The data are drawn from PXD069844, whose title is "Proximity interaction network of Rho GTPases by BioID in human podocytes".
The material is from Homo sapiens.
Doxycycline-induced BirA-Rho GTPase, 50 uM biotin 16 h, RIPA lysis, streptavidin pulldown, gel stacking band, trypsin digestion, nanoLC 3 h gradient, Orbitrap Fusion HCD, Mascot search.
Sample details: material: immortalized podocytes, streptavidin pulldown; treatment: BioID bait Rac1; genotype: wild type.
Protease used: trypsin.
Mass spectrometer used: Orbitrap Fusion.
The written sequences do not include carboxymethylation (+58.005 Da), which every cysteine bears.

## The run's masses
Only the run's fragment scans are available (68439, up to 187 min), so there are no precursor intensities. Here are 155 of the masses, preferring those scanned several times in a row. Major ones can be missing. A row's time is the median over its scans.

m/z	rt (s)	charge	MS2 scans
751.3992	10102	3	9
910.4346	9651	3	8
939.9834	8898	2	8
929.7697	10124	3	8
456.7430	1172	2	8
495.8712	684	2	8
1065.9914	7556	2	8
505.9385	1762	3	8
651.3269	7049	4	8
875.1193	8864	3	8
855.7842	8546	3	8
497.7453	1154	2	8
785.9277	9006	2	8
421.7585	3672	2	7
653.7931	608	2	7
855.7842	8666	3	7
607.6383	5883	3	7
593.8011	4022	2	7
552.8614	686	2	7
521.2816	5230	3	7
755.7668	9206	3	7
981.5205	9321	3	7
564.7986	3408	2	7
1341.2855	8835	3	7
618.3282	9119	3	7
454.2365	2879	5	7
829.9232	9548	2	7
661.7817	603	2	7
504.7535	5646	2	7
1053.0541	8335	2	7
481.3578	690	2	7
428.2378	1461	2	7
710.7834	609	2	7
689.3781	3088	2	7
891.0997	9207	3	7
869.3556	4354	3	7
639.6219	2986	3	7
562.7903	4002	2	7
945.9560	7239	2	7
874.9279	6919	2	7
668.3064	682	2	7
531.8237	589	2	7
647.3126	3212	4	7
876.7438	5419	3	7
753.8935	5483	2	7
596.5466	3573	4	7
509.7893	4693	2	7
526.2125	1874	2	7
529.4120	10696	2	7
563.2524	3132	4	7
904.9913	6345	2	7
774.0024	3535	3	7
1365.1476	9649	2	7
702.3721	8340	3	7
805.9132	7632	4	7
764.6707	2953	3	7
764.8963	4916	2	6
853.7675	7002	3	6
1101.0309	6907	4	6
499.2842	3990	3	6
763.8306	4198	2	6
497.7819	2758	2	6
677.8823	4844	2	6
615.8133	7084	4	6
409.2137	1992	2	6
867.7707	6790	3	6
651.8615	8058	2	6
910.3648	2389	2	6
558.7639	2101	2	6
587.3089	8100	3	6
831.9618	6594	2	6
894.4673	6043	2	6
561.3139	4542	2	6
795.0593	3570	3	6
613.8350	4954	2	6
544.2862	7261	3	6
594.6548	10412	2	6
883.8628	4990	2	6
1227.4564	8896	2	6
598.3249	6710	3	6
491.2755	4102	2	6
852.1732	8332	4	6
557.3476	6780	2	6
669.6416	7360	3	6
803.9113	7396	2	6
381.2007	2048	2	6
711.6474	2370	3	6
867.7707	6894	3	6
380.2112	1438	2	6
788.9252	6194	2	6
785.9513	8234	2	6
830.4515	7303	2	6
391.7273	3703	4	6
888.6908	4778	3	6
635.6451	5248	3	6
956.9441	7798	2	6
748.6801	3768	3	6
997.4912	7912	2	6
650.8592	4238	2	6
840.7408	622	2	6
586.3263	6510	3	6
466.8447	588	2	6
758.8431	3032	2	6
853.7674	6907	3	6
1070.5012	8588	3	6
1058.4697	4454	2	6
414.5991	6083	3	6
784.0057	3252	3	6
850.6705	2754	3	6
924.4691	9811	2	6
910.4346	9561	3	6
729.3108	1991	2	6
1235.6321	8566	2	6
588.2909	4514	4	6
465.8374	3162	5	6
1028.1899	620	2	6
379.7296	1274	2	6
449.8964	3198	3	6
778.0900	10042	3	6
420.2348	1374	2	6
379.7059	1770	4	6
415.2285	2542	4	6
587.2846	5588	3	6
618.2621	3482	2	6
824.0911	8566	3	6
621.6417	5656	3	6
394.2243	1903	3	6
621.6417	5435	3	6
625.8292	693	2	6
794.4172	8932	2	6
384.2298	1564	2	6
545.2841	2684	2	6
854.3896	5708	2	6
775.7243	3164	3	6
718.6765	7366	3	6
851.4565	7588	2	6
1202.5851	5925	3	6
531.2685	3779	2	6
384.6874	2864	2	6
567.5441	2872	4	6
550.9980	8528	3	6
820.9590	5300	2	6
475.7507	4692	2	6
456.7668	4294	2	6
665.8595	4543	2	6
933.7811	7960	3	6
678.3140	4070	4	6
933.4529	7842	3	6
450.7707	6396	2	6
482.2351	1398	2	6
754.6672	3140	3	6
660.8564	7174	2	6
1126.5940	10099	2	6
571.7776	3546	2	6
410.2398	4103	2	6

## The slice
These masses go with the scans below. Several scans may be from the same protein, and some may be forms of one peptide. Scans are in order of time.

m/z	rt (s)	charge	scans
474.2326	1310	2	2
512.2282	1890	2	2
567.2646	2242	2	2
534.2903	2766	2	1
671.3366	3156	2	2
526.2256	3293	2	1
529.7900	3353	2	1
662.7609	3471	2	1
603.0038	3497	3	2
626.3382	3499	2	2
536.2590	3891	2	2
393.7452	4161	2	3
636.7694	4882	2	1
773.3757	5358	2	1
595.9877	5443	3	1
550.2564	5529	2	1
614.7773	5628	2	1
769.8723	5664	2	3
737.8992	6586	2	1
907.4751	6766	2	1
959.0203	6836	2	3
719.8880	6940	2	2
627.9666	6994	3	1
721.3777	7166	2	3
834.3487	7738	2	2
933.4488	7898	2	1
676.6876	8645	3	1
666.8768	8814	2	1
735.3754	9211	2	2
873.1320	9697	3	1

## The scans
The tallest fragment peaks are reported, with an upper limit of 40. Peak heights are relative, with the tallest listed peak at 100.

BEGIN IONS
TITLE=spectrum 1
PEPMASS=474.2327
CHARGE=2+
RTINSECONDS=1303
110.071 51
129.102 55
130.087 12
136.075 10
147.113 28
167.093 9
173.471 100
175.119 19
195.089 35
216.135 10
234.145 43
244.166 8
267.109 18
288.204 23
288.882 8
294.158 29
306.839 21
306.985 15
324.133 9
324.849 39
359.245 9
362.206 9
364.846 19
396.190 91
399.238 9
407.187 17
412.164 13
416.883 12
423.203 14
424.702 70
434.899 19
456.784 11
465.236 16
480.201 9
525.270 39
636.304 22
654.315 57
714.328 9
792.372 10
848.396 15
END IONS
Candidate sequences:
1) VGHEYQSK	0.99
From: Src substrate cortactin (CTTN, Q14247)
Assigned peaks:
147.113: y1
234.145: y2
362.206: y3
525.270: y4
654.315: y5
396.190: y6^2+
848.396: y7
424.702: y7^2+
294.158: b3
423.203: b4
714.328: b6
130.087: y1-NH3
216.135: y2-H2O
636.304: y5-H2O
129.102: a2
465.236: p-H2O^2+
167.093: internal GH-CO
195.089: internal GH
267.109: internal HE
324.133: internal GHE
110.071: H immonium
136.075: Y immonium

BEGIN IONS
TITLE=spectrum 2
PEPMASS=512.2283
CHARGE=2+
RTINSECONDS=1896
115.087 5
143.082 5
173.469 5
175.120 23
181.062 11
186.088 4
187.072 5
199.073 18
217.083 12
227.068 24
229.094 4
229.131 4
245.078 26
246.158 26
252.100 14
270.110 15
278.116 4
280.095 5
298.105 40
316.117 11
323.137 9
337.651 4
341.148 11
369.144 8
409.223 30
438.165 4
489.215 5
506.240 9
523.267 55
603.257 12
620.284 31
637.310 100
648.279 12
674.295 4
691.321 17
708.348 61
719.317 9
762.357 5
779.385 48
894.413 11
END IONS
Candidate sequences:
1) EDAANNYAR	0.99
From: Tubulin alpha-1B chain (TUBA1B, P68363) (or a close relative)
Assigned peaks:
175.120: y1
246.158: y2
409.223: y3
523.267: y4
637.310: y5
708.348: y6
779.385: y7
894.413: y8
245.078: b2
316.117: b3
229.131: y2-NH3
506.240: y4-NH3
620.284: y5-NH3
691.321: y6-NH3
762.357: y7-NH3
227.068: b2-H2O
298.105: b3-H2O
369.144: b4-H2O
217.083: a2
115.087: internal AA-CO
143.082: internal AA
186.088: internal AN
187.072: internal DA
229.094: internal NN
278.116: internal NY

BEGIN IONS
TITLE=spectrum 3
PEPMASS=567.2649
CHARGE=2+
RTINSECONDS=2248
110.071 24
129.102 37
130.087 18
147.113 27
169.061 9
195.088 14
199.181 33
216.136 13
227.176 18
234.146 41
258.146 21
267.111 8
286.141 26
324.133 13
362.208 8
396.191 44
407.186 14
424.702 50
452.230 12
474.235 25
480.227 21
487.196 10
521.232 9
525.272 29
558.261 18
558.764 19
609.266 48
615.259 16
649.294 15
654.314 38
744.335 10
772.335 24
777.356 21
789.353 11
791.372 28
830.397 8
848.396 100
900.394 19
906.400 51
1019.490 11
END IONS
Compared with scan 1, this peptide measures about 186.06 Da heavier. Recurring here: scan 1's y1, y2, y3, y4, y5, y6^2+, y7 and y7^2+. Moved by the same mass: scan 1's b3 to 480.227 (b5 here), b4 to 609.266 (b6 here), b6 to 900.394 (b8 here).
Candidate sequences:
1) (fo)-SAVGHEYQSK	0.90
From: Src substrate cortactin (CTTN, Q14247)
Assigned peaks:
147.113: y1
234.146: y2
362.208: y3
525.272: y4
654.314: y5
791.372: y6
396.191: y6^2+
848.396: y7
424.702: y7^2+
474.235: y8^2+
286.141: b3
480.227: b5
609.266: b6
772.335: b7
900.394: b8
129.102: y1-H2O
130.087: y1-NH3
216.136: y2-H2O
830.397: y7-H2O
169.061: b2-H2O
258.146: a3
452.230: a5
744.335: a7
558.261: p-H2O^2+
558.764: p-NH3^2+
195.088: internal GH
267.111: internal HE
324.133: internal GHE
487.196: internal GHEY
110.071: H immonium

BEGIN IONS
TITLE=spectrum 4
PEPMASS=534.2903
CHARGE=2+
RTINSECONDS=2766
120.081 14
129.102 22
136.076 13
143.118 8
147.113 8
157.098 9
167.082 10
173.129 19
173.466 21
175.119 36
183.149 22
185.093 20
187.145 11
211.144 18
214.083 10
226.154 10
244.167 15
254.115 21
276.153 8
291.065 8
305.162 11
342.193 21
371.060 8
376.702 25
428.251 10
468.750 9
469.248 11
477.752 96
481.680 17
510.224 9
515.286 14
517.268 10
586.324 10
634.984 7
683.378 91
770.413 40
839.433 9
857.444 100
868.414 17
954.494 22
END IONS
Candidate sequences:
1) LPSSPASPSPK	0.99
From: Band 4.1-like protein 1 (EPB41L1, Q9H4G0)
Assigned peaks:
147.113: y1
244.167: y2
428.251: y4
515.286: y5
586.324: y6
683.378: y7
342.193: y7^2+
770.413: y8
857.444: y9
954.494: y10
477.752: y10^2+
211.144: b2
129.102: y1-H2O
226.154: y2-H2O
376.702: y8-H2O^2+
839.433: y9-H2O
468.750: y10-H2O^2+
183.149: a2
157.098: internal PS-CO
167.082: internal PS-H2O
185.093: internal PS
469.248: y10-H2O^2+ M+1

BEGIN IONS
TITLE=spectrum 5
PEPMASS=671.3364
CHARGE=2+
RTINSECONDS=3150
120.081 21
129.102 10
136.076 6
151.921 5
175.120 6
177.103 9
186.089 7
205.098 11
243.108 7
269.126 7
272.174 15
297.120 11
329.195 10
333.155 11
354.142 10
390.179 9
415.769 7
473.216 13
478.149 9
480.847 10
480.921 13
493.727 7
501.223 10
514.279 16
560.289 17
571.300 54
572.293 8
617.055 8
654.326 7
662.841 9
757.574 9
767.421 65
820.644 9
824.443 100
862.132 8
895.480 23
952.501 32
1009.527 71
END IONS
Candidate sequences:
1) FGQGGAGPVGGQGPR	0.99
From: Splicing factor, proline- and glutamine-rich (SFPQ, P23246)
Assigned peaks:
175.120: y1
272.174: y2
329.195: y3
514.279: y5
571.300: y6
767.421: y8
824.443: y9
895.480: y10
952.501: y11
1009.527: y12
205.098: b2
333.155: b3
390.179: b4
177.103: a2
186.089: internal GQ
120.081: F immonium

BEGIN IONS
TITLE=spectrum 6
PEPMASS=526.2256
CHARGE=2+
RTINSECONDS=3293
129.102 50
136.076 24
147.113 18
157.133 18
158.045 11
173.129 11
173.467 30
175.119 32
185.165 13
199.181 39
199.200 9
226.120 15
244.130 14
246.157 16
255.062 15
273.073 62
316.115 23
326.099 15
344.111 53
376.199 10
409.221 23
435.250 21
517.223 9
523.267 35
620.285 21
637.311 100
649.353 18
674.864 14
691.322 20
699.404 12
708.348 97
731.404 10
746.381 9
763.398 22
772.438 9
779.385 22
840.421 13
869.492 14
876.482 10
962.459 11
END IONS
Relative to scan 2, the neutral mass is about 27.99 Da heavier. Shared peaks include that scan's y1, y2, y3, y4, y5, y6 and y7. Shifted by that mass: that scan's b2 to 273.073, b3 to 344.111.
Candidate sequences:
1) (fo)-EDAANNYAR	0.90
From: Tubulin alpha-1B chain (TUBA1B, P68363) (or a close relative)
Assigned peaks:
175.119: y1
246.157: y2
409.221: y3
523.267: y4
637.311: y5
708.348: y6
779.385: y7
158.045: b1
273.073: b2
344.111: b3
620.285: y5-NH3
691.322: y6-NH3
255.062: b2-H2O
326.099: b3-H2O
316.115: a3
517.223: p-H2O^2+
136.076: Y immonium

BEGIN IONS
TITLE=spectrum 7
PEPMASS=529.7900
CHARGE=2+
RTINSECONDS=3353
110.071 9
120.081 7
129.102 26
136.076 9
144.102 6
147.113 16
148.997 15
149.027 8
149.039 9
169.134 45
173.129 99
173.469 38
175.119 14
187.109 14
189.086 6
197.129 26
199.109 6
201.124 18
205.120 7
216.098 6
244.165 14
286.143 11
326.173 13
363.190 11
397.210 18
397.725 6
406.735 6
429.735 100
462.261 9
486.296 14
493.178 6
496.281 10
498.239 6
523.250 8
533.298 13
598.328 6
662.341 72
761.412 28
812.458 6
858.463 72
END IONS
Candidate sequences:
1) TVPVEAVTS(fo)K	0.65
2) TVPVEAVT(fo)SK	0.25
From: Src substrate cortactin (CTTN, Q14247)
Assigned peaks (first sequence):
147.113: y1
363.190: y3
462.261: y4
533.298: y5
662.341: y6
761.412: y7
858.463: y8
429.735: y8^2+
201.124: b2
129.102: y1-H2O
173.129: a2
169.134: internal VP-CO
197.129: internal VP
326.173: internal PVE
397.210: internal PVEA
496.281: internal PVEAV

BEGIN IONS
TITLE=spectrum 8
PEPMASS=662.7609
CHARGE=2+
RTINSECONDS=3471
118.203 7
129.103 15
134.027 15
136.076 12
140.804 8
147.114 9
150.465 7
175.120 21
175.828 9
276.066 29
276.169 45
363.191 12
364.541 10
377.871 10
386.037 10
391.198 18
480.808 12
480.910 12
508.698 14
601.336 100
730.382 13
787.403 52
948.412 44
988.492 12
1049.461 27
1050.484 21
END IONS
Candidate sequences:
1) CNTCGEPITDR	0.99
From: Zyxin (ZYX, Q15942)
Assigned peaks:
175.120: y1
391.198: y3
601.336: y5
730.382: y6
787.403: y7
948.412: y8
1049.461: y9
276.066: b2
134.027: a1

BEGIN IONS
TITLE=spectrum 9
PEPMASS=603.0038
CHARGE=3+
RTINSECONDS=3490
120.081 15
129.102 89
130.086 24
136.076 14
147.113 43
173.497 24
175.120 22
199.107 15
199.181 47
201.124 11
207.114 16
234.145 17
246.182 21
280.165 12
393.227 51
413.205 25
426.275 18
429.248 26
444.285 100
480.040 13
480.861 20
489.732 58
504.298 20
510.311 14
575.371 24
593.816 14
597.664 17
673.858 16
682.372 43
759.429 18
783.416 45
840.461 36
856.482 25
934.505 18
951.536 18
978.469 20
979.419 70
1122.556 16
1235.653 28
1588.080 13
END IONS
Candidate sequences:
1) KLERPPETPTVDPTVK	0.90
From: Chromodomain-helicase-DNA-binding protein 4 (CHD4, Q14839)
Assigned peaks:
147.113: y1
246.182: y2
444.285: y4
759.429: y7
856.482: y8
783.416: y14^2+
951.536: b8
682.372: b12^2+
129.102: y1-H2O
130.086: y1-NH3
426.275: y4-H2O
510.311: b4-NH3
934.505: b8-NH3
673.858: b12-NH3^2+
413.205: internal PTVD

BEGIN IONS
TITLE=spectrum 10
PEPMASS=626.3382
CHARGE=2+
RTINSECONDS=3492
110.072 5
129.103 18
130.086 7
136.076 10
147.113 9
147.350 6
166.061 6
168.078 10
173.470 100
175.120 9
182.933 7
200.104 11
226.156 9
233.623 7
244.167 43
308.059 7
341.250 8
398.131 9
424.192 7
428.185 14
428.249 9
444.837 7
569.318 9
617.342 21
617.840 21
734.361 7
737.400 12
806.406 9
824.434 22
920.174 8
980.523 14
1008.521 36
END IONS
Candidate sequences:
1) (fo)-RLPSSPASPSPK	0.25
2) RLPS(fo)SPASPSPK	0.05
3) RLPSS(fo)PASPSPK	0.05
4) another sequence or form	0.65
From: Band 4.1-like protein 1 (EPB41L1, Q9H4G0), if the peptide is right
Assigned peaks (first sequence):
147.113: y1
244.167: y2
428.249: y4
569.318: b5
737.400: b7
824.434: b8
1008.521: b10
129.103: y1-H2O
130.086: y1-NH3
226.156: y2-H2O
806.406: b8-H2O
980.523: a10
617.342: p-H2O^2+
617.840: p-NH3^2+

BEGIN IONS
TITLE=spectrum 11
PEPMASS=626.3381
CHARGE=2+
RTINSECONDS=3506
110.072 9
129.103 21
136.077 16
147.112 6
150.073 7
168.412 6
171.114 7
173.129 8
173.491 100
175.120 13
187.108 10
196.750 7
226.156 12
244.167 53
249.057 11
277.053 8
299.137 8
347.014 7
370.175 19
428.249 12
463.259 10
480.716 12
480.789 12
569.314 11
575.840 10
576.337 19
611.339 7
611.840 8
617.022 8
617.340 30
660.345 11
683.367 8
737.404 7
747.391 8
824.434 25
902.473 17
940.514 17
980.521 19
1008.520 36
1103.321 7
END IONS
Candidate sequences:
1) (fo)-RLPSSPASPSPK	0.15
2) RLPS(fo)SPASPSPK	0.10
3) RLPSS(fo)PASPSPK	0.10
4) another sequence or form	0.65
From: Band 4.1-like protein 1 (EPB41L1, Q9H4G0), if the peptide is right
Assigned peaks (first sequence):
147.112: y1
244.167: y2
428.249: y4
683.367: y7
569.314: b5
737.404: b7
824.434: b8
1008.520: b10
129.103: y1-H2O
226.156: y2-H2O
980.521: a10
617.340: p-H2O^2+

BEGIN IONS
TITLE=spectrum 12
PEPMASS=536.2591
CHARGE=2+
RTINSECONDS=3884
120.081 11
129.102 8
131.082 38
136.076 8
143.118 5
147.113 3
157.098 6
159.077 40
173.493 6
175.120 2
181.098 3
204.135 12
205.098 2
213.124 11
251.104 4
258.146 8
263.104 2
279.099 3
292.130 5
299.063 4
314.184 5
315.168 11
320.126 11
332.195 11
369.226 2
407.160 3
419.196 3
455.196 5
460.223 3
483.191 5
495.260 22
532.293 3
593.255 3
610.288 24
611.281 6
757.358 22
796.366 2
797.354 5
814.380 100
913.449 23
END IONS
Candidate sequences:
1) SAVGFDYQGK	0.99
From: Src substrate cortactin (CTTN, Q14247)
Assigned peaks:
147.113: y1
204.135: y2
332.195: y3
495.260: y4
610.288: y5
757.358: y6
814.380: y7
913.449: y8
159.077: b2
258.146: b3
315.168: b4
129.102: y1-H2O
314.184: y3-H2O
593.255: y5-NH3
796.366: y7-H2O
797.354: y7-NH3
131.082: a2
157.098: internal VG
205.098: internal GF
251.104: internal DY-CO
263.104: internal FD
279.099: internal DY
292.130: internal YQ
320.126: internal GFD
407.160: internal DYQ
419.196: internal VGFD
483.191: internal GFDY
120.081: F immonium
136.076: Y immonium

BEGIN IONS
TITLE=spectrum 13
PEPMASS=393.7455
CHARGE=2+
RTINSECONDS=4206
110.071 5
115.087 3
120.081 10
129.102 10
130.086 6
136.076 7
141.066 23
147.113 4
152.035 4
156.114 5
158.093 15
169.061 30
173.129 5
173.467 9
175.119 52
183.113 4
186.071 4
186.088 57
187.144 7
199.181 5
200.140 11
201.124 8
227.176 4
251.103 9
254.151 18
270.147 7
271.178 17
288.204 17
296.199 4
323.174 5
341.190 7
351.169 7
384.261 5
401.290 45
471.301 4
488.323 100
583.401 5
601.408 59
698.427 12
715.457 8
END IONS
Candidate sequences:
1) ANLSLLR	0.98
From: Splicing factor, proline- and glutamine-rich (SFPQ, P23246)
Assigned peaks:
175.119: y1
288.204: y2
401.290: y3
488.323: y4
601.408: y5
715.457: y6
186.088: b2
384.261: y3-NH3
471.301: y4-NH3
583.401: y5-H2O
698.427: y6-NH3
169.061: b2-NH3
158.093: a2
271.178: a3
173.129: internal LS-CO
183.113: internal LS-H2O
199.181: internal LL-CO
201.124: internal LS
227.176: internal LL

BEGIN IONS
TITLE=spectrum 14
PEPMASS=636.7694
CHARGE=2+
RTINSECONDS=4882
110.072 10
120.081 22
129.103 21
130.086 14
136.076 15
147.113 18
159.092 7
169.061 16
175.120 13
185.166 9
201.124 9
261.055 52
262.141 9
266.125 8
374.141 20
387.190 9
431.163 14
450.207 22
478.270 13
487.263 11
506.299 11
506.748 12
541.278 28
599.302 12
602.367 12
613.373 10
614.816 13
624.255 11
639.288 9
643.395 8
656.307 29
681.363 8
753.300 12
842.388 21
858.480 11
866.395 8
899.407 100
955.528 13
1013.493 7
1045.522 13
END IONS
Candidate sequences:
1) (fo)-CALGWDHQEK	0.90
From: Src substrate cortactin (CTTN, Q14247)
Assigned peaks:
147.113: y1
541.278: y4
656.307: y5
842.388: y6
899.407: y7
450.207: y7^2+
506.748: y8^2+
261.055: b2
374.141: b3
431.163: b4
129.103: y1-H2O
130.086: y1-NH3
387.190: y3-NH3
639.288: y5-NH3
266.125: internal HQ
110.072: H immonium
159.092: W immonium

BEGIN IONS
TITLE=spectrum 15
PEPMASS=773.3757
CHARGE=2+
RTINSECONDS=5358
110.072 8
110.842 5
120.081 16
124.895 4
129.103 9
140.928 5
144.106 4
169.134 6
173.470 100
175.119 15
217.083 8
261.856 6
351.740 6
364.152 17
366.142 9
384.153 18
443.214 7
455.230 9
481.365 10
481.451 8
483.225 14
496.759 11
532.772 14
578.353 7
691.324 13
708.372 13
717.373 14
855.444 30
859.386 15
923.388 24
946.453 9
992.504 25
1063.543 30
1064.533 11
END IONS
Candidate sequences:
1) (pyro)-QNTGVAHFEYQIR	0.99
From: Protein jagged-1 (JAG1, P78504)
Assigned peaks:
175.119: y1
708.372: y5
855.444: y6
992.504: y7
496.759: y7^2+
1063.543: y8
384.153: b4
483.225: b5
691.324: b7
366.142: b4-H2O
455.230: a5
110.072: H immonium
120.081: F immonium

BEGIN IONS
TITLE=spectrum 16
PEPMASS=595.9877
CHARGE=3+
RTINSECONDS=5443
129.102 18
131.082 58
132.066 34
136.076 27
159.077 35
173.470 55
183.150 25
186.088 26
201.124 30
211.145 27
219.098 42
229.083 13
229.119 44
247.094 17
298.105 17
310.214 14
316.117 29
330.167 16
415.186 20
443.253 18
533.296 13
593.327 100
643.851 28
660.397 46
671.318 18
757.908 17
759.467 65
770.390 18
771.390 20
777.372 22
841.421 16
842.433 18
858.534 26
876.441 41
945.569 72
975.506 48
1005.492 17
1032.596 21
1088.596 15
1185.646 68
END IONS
Candidate sequences:
1) SAIDLTPIVVEDKEEK	0.99
From: Chromodomain-helicase-DNA-binding protein 4 (CHD4, Q14839)
Assigned peaks:
533.296: y4
777.372: y6
876.441: y7
975.506: y8
1088.596: y9
1185.646: y10
593.327: y10^2+
643.851: y11^2+
757.908: y13^2+
159.077: b2
129.102: y1-H2O
131.082: a2
310.214: internal PIV
330.167: internal DLT
443.253: internal IDLT

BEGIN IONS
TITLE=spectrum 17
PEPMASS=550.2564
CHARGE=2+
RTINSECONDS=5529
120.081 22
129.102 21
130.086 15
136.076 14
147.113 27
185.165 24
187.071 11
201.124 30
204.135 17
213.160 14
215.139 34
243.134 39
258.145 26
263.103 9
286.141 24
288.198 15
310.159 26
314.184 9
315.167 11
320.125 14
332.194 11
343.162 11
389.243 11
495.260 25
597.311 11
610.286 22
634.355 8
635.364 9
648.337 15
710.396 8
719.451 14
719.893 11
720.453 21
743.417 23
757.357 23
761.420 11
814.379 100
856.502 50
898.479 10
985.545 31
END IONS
Against scan 12, this peptide measures about 27.99 Da heavier. Recurring here: scan 12's y1, y2, y3, y4, y5, y6 and y7. Moved by the same mass: scan 12's b2 to 187.071, b3 to 286.141, b4 to 343.162.
Candidate sequences:
1) (fo)-SAVGFDYQGK	0.85
2) another sequence or form	0.15
From: Src substrate cortactin (CTTN, Q14247)
Assigned peaks:
147.113: y1
204.135: y2
332.194: y3
495.260: y4
610.286: y5
757.357: y6
814.379: y7
187.071: b2
286.141: b3
343.162: b4
129.102: y1-H2O
130.086: y1-NH3
314.184: y3-H2O
315.167: y3-NH3
258.145: a3
263.103: internal FD
320.125: internal GFD
120.081: F immonium
136.076: Y immonium

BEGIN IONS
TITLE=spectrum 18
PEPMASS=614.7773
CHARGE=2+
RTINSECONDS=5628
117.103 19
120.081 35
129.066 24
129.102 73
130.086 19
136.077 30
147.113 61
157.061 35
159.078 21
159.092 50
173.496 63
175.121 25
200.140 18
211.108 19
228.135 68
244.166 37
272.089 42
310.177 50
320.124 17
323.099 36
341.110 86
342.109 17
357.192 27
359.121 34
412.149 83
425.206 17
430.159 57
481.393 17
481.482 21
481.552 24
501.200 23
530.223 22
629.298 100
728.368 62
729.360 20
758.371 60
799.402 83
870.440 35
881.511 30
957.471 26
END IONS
Candidate sequences:
1) (fo)-QDSAAVGFDYK	0.90
From: Src substrate cortactin (CTTN, Q14247)
Assigned peaks:
147.113: y1
310.177: y2
425.206: y3
629.298: y5
728.368: y6
799.402: y7
870.440: y8
957.471: y9
157.061: b1
272.089: b2
359.121: b3
430.159: b4
501.200: b5
129.102: y1-H2O
130.086: y1-NH3
341.110: b3-H2O
412.149: b4-H2O
129.066: a1
159.078: internal SA
228.135: internal AVG
320.124: internal GFD
120.081: F immonium
136.077: Y immonium

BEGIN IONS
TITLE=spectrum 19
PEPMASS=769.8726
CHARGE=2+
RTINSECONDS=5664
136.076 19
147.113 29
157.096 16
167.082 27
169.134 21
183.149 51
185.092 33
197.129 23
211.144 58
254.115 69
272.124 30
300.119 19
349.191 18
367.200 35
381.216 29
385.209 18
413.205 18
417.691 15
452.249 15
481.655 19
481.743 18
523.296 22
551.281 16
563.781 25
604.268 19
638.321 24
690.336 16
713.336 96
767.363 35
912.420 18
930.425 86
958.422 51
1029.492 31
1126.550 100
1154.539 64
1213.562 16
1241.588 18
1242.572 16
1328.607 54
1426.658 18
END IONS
Candidate sequences:
1) LPSS(fo)PVYEDAASFK	0.45
2) LPS(fo)SPVYEDAASFK	0.45
From: Src substrate cortactin (CTTN, Q14247)
Assigned peaks (first sequence):
147.113: y1
381.216: y3
452.249: y4
523.296: y5
638.321: y6
767.363: y7
930.425: y8
1029.492: y9
1126.550: y10
563.781: y10^2+
1241.588: y11
1328.607: y12
713.336: y13^2+
211.144: b2
413.205: b4
912.420: y8-H2O
183.149: a2
385.209: a4
157.096: internal PS-CO
167.082: internal PS-H2O
169.134: internal PV-CO
185.092: internal PS
197.129: internal PV
300.119: internal PSS(fo)
604.268: internal PVYED
136.076: Y immonium

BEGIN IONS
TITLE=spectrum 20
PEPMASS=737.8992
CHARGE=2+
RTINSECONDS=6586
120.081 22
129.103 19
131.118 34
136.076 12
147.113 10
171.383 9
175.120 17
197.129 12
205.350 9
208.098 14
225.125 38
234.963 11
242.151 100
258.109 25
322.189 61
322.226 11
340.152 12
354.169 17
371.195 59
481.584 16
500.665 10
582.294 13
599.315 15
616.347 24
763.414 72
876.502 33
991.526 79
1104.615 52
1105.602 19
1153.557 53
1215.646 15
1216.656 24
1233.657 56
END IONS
Candidate sequences:
1) LQEIDIFNNQLK	0.99
From: Intersectin-1 (ITSN1, Q15811)
Assigned peaks:
147.113: y1
616.347: y5
763.414: y6
876.502: y7
991.526: y8
1104.615: y9
1233.657: y10
242.151: b2
371.195: b3
599.315: b5
129.103: y1-H2O
1215.646: y10-H2O
225.125: b2-NH3
354.169: b3-NH3
258.109: internal QE
120.081: F immonium

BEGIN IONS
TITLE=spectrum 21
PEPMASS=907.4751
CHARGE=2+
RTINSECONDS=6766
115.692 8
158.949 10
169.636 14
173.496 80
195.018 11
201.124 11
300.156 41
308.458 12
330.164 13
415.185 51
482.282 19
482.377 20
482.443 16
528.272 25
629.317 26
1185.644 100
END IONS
Candidate sequences:
1) (fo)-SAIDLTPIVVEDKEEK	0.40
2) another sequence or form	0.60
From: Chromodomain-helicase-DNA-binding protein 4 (CHD4, Q14839), if the peptide is right
Assigned peaks:
1185.644: y10
300.156: b3
415.185: b4
528.272: b5
629.317: b6

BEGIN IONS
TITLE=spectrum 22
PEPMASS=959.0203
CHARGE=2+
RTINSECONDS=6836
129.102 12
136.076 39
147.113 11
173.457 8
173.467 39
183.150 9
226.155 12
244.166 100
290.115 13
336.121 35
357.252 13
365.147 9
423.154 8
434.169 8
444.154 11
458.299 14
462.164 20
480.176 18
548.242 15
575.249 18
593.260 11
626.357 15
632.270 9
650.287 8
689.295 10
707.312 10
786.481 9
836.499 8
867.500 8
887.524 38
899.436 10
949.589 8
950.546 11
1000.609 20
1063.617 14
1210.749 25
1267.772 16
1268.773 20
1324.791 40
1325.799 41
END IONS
Candidate sequences:
1) GSYGDLGGPIITTQVTIPK	0.99
From: Heterogeneous nuclear ribonucleoprotein K (HNRNPK, P61978)
Assigned peaks:
147.113: y1
244.166: y2
357.252: y3
458.299: y4
786.481: y7
887.524: y8
1000.609: y9
1210.749: y11
1267.772: y12
1324.791: y13
365.147: b4
480.176: b5
593.260: b6
650.287: b7
129.102: y1-H2O
226.155: y2-H2O
290.115: b3-H2O
462.164: b5-H2O
575.249: b6-H2O
632.270: b7-H2O
689.295: b8-H2O
899.436: b10-H2O
336.121: internal YGD
423.154: internal SYGD
136.076: Y immonium
1268.773: y12 M+1
1325.799: y13 M+1

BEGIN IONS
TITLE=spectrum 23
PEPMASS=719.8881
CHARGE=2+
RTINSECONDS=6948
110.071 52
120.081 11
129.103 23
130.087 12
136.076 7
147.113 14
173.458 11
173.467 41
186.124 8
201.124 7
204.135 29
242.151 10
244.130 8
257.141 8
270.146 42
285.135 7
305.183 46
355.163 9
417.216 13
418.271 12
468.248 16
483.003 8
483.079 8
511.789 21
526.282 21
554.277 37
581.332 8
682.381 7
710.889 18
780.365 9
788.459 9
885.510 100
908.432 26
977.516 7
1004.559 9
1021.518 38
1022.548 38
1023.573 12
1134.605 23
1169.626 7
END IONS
Candidate sequences:
1) (fo)-QLFHPEQLITGK	0.70
2) (fo)-QIFHPEQLITGK	0.20
From: Tubulin alpha-1B chain (TUBA1B, P68363) (or a close relative)
Assigned peaks (first sequence):
147.113: y1
204.135: y2
305.183: y3
418.271: y4
788.459: y7
885.510: y8
511.789: y9^2+
1169.626: y10
270.146: b2
417.216: b3
554.277: b4
780.365: b6
908.432: b7
1021.518: b8
1134.605: b9
129.103: y1-H2O
130.087: y1-NH3
186.124: y2-H2O
1004.559: y9-H2O
242.151: a2
526.282: a4
710.889: p-H2O^2+
257.141: internal FH-CO
285.135: internal FH
355.163: internal PEQ
468.248: internal PEQL
581.332: internal PEQLI
682.381: internal PEQLIT
110.071: H immonium
120.081: F immonium

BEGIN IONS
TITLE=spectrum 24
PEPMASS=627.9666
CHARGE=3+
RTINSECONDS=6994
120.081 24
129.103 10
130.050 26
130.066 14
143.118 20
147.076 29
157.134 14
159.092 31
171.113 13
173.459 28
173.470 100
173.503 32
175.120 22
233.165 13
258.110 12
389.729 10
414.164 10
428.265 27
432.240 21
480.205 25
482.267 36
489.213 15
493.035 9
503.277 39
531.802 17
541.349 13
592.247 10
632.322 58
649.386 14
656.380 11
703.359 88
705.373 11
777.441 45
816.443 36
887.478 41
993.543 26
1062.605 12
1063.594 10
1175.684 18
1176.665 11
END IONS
Candidate sequences:
1) AVCM(ox)LSNTTAIAEAWAR	0.99
From: Tubulin alpha-1B chain (TUBA1B, P68363) (or a close relative)
Assigned peaks:
175.120: y1
432.240: y3
503.277: y4
632.322: y5
703.359: y6
816.443: y7
887.478: y8
171.113: b2
592.247: b5
143.118: a2
159.092: W immonium

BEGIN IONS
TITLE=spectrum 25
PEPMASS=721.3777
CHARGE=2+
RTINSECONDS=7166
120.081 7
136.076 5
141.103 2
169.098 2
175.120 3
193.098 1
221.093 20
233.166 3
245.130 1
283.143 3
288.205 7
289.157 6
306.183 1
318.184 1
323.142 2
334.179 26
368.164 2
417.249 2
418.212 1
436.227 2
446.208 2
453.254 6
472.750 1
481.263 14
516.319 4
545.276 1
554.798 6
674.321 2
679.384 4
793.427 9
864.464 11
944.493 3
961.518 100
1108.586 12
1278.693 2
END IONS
Candidate sequences:
1) YGLFPANYVELR	0.99
From: Src substrate cortactin (CTTN, Q14247)
Assigned peaks:
175.120: y1
288.205: y2
417.249: y3
516.319: y4
679.384: y5
793.427: y6
864.464: y7
961.518: y8
481.263: y8^2+
1108.586: y9
554.798: y9^2+
1278.693: y11
221.093: b2
334.179: b3
944.493: y8-NH3
472.750: y8-NH3^2+
193.098: a2
306.183: a3
141.103: internal PA-CO
169.098: internal PA
245.130: internal FP
283.143: internal PAN
318.184: internal GLF
446.208: internal PANY
545.276: internal PANYV
674.321: internal PANYVE
120.081: F immonium
136.076: Y immonium

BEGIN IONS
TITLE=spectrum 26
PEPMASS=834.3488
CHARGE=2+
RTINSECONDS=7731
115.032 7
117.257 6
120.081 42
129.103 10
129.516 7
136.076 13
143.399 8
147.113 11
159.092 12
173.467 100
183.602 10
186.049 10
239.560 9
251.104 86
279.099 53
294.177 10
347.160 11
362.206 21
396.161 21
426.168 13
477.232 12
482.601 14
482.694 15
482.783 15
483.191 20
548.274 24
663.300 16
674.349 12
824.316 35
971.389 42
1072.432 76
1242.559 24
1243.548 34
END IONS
Candidate sequences:
1) DYFGLTFCDADSQK	0.99
From: Band 4.1-like protein 1 (EPB41L1, Q9H4G0)
Assigned peaks:
147.113: y1
362.206: y3
477.232: y4
548.274: y5
663.300: y6
824.316: y7
971.389: y8
1072.432: y9
1242.559: y11
279.099: b2
426.168: b3
483.191: b4
129.103: y1-H2O
251.104: a2
120.081: F immonium
136.076: Y immonium

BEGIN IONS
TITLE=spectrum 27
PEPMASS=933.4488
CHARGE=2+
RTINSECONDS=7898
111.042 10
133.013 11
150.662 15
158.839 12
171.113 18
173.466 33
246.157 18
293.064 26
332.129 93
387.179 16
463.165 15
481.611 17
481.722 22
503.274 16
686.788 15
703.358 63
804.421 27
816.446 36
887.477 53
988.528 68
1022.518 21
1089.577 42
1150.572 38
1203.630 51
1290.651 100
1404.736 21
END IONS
Relative to scan 24, the neutral mass is about 15.99 Da lighter. Shared peaks include scan 24's b2, y4, y6, y7 and y8.
Candidate sequences:
1) AVCMLSNTTAIAEAWAR	0.99
From: Tubulin alpha-1B chain (TUBA1B, P68363) (or a close relative)
Assigned peaks:
246.157: y2
503.274: y4
703.358: y6
816.446: y7
887.477: y8
988.528: y9
1089.577: y10
1203.630: y11
1290.651: y12
171.113: b2
332.129: b3
463.165: b4
293.064: internal CM

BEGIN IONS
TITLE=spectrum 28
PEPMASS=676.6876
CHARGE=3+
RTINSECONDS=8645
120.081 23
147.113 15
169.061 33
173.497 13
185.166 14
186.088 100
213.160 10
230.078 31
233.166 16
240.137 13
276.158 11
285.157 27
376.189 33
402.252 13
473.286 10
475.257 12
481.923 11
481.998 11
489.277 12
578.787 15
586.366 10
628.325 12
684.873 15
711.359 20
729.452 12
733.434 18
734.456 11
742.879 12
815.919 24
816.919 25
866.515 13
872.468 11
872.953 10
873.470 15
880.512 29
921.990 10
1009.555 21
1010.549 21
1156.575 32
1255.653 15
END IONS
Candidate sequences:
1) GQVLFDLVCEHLNLLEK	0.99
From: Band 4.1-like protein 1 (EPB41L1, Q9H4G0)
Assigned peaks:
147.113: y1
276.158: y2
729.452: y6
866.515: y7
1156.575: y9
578.787: y9^2+
1255.653: y10
628.325: y10^2+
684.873: y11^2+
815.919: y13^2+
872.468: y14^2+
921.990: y15^2+
186.088: b2
285.157: b3
489.277: y8-H2O^2+
169.061: b2-NH3
185.166: internal VL-CO
213.160: internal VL
376.189: internal LFD
475.257: internal VLFD
120.081: F immonium

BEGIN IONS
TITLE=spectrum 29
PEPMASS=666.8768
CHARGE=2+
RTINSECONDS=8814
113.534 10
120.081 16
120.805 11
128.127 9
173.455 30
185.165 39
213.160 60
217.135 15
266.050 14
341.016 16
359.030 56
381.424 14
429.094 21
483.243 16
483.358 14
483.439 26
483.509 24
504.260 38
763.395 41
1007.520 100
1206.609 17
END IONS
Candidate sequences:
1) IVLPFSFAWPR	0.90
From: Protein jagged-1 (JAG1, P78504)
Assigned peaks:
763.395: y6
1007.520: y8
504.260: y8^2+
213.160: b2
185.165: a2
120.081: F immonium

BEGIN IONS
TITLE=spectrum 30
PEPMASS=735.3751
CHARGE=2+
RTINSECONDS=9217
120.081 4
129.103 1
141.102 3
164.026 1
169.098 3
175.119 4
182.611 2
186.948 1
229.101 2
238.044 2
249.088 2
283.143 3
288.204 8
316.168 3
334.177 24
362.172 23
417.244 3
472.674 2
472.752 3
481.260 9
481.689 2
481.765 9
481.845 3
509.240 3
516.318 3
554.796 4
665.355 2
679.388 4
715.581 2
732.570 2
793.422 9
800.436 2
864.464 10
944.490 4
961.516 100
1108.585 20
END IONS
Against scan 25, the neutral mass is about 27.99 Da heavier. The peaks in common include scan 25's y4, y5, y6, y7, y8, y8^2+, y9 and y9^2+. Moved by the same mass: that scan's b2 to 249.088, b3 to 362.172.
Candidate sequences:
1) (fo)-YGLFPANYVELR	0.85
2) another sequence or form	0.15
From: Src substrate cortactin (CTTN, Q14247)
Assigned peaks:
175.119: y1
288.204: y2
417.244: y3
516.318: y4
679.388: y5
793.422: y6
864.464: y7
961.516: y8
481.260: y8^2+
1108.585: y9
554.796: y9^2+
249.088: b2
362.172: b3
509.240: b4
944.490: y8-NH3
472.752: y8-NH3^2+
334.177: a3
141.102: internal PA-CO
169.098: internal PA
283.143: internal PAN
316.168: internal FPA
120.081: F immonium
481.765: y8^2+ M+1

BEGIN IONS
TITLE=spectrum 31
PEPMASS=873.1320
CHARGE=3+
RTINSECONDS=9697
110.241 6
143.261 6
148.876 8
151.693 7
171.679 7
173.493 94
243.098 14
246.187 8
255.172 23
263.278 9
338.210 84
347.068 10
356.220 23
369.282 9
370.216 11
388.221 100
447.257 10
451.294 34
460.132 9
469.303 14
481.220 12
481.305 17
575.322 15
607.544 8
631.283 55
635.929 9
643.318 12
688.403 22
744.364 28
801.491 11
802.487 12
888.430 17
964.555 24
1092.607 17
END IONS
Candidate sequences:
1) (fo)-IITITGTQDQIQNAQYLLQNSVK	0.40
2) another sequence or form	0.60
From: Heterogeneous nuclear ribonucleoprotein K (HNRNPK, P61978), if the peptide is right
Assigned peaks:
246.187: y2
447.257: y4
575.322: y5
688.403: y6
801.491: y7
964.555: y8
1092.607: y9
255.172: b2
356.220: b3
469.303: b4
338.210: b3-H2O
451.294: b4-H2O

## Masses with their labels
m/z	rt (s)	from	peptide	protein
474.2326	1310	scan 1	VGHEYQSK	CTTN
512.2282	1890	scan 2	EDAANNYAR	TUBA1B (or a close relative)
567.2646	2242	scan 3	(fo)-SAVGHEYQSK	CTTN
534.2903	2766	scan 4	LPSSPASPSPK	EPB41L1
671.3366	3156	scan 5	FGQGGAGPVGGQGPR	SFPQ
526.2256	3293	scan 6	(fo)-EDAANNYAR	TUBA1B (or a close relative)
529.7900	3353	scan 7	TVPVEAVTS(fo)K (site uncertain)	CTTN
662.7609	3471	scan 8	CNTCGEPITDR	ZYX
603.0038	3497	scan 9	KLERPPETPTVDPTVK	CHD4
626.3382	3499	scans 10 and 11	(fo)-RLPSSPASPSPK (only a guess)	EPB41L1, if the peptide is right
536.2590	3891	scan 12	SAVGFDYQGK	CTTN
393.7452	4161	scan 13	ANLSLLR	SFPQ
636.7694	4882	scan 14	(fo)-CALGWDHQEK	CTTN
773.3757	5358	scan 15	(pyro)-QNTGVAHFEYQIR	JAG1
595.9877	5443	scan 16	SAIDLTPIVVEDKEEK	CHD4
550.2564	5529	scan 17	(fo)-SAVGFDYQGK	CTTN
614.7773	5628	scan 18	(fo)-QDSAAVGFDYK	CTTN
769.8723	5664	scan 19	LPSS(fo)PVYEDAASFK (site uncertain)	CTTN
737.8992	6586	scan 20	LQEIDIFNNQLK	ITSN1
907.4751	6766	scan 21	(fo)-SAIDLTPIVVEDKEEK (only a guess)	CHD4, if the peptide is right
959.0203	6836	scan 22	GSYGDLGGPIITTQVTIPK	HNRNPK
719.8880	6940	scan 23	(fo)-QLFHPEQLITGK (I or L uncertain)	TUBA1B (or a close relative)
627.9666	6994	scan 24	AVCM(ox)LSNTTAIAEAWAR	TUBA1B (or a close relative)
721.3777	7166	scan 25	YGLFPANYVELR	CTTN
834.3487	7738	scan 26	DYFGLTFCDADSQK	EPB41L1
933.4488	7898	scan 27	AVCMLSNTTAIAEAWAR	TUBA1B (or a close relative)
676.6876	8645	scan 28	GQVLFDLVCEHLNLLEK	EPB41L1
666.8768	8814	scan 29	IVLPFSFAWPR	JAG1
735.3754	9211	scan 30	(fo)-YGLFPANYVELR	CTTN
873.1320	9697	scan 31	(fo)-IITITGTQDQIQNAQYLLQNSVK (only a guess)	HNRNPK, if the peptide is right

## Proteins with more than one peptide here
- Scans 1, 3, 7, 12, 14, 17, 18, 19, 25 and 30: 8 peptides of Src substrate cortactin (CTTN, Q14247). These scans cover residues 98-107, 172-181, 246-255, 280-290, 337-346, 415-428 and 538-549 of its 550 residues.
- Scans 2, 6, 23, 24 and 27: 3 peptides of Tubulin alpha-1B chain (TUBA1B, P68363). These scans cover residues 85-105 and 374-390 of its 451 residues. Each could also come from a close relative.
- Scans 4, 26 and 28: 3 peptides of Band 4.1-like protein 1 (EPB41L1, Q9H4G0). These scans cover residues 119-149 and 538-548 of its 881 residues. Scans 10 and 11 may belong here too.
- Scans 5 and 13: 2 peptides of Splicing factor, proline- and glutamine-rich (SFPQ, P23246). These scans cover residues 280-286 and 667-681 of its 707 residues.
- Scans 9 and 16: 2 peptides of Chromodomain-helicase-DNA-binding protein 4 (CHD4, Q14839). These scans cover residues 696-711 and 1648-1663 of its 1912 residues. Scan 21 may belong here too.
- Scans 15 and 29: 2 peptides of Protein jagged-1 (JAG1, P78504). These scans cover residues 120-130 and 172-184 of its 1218 residues.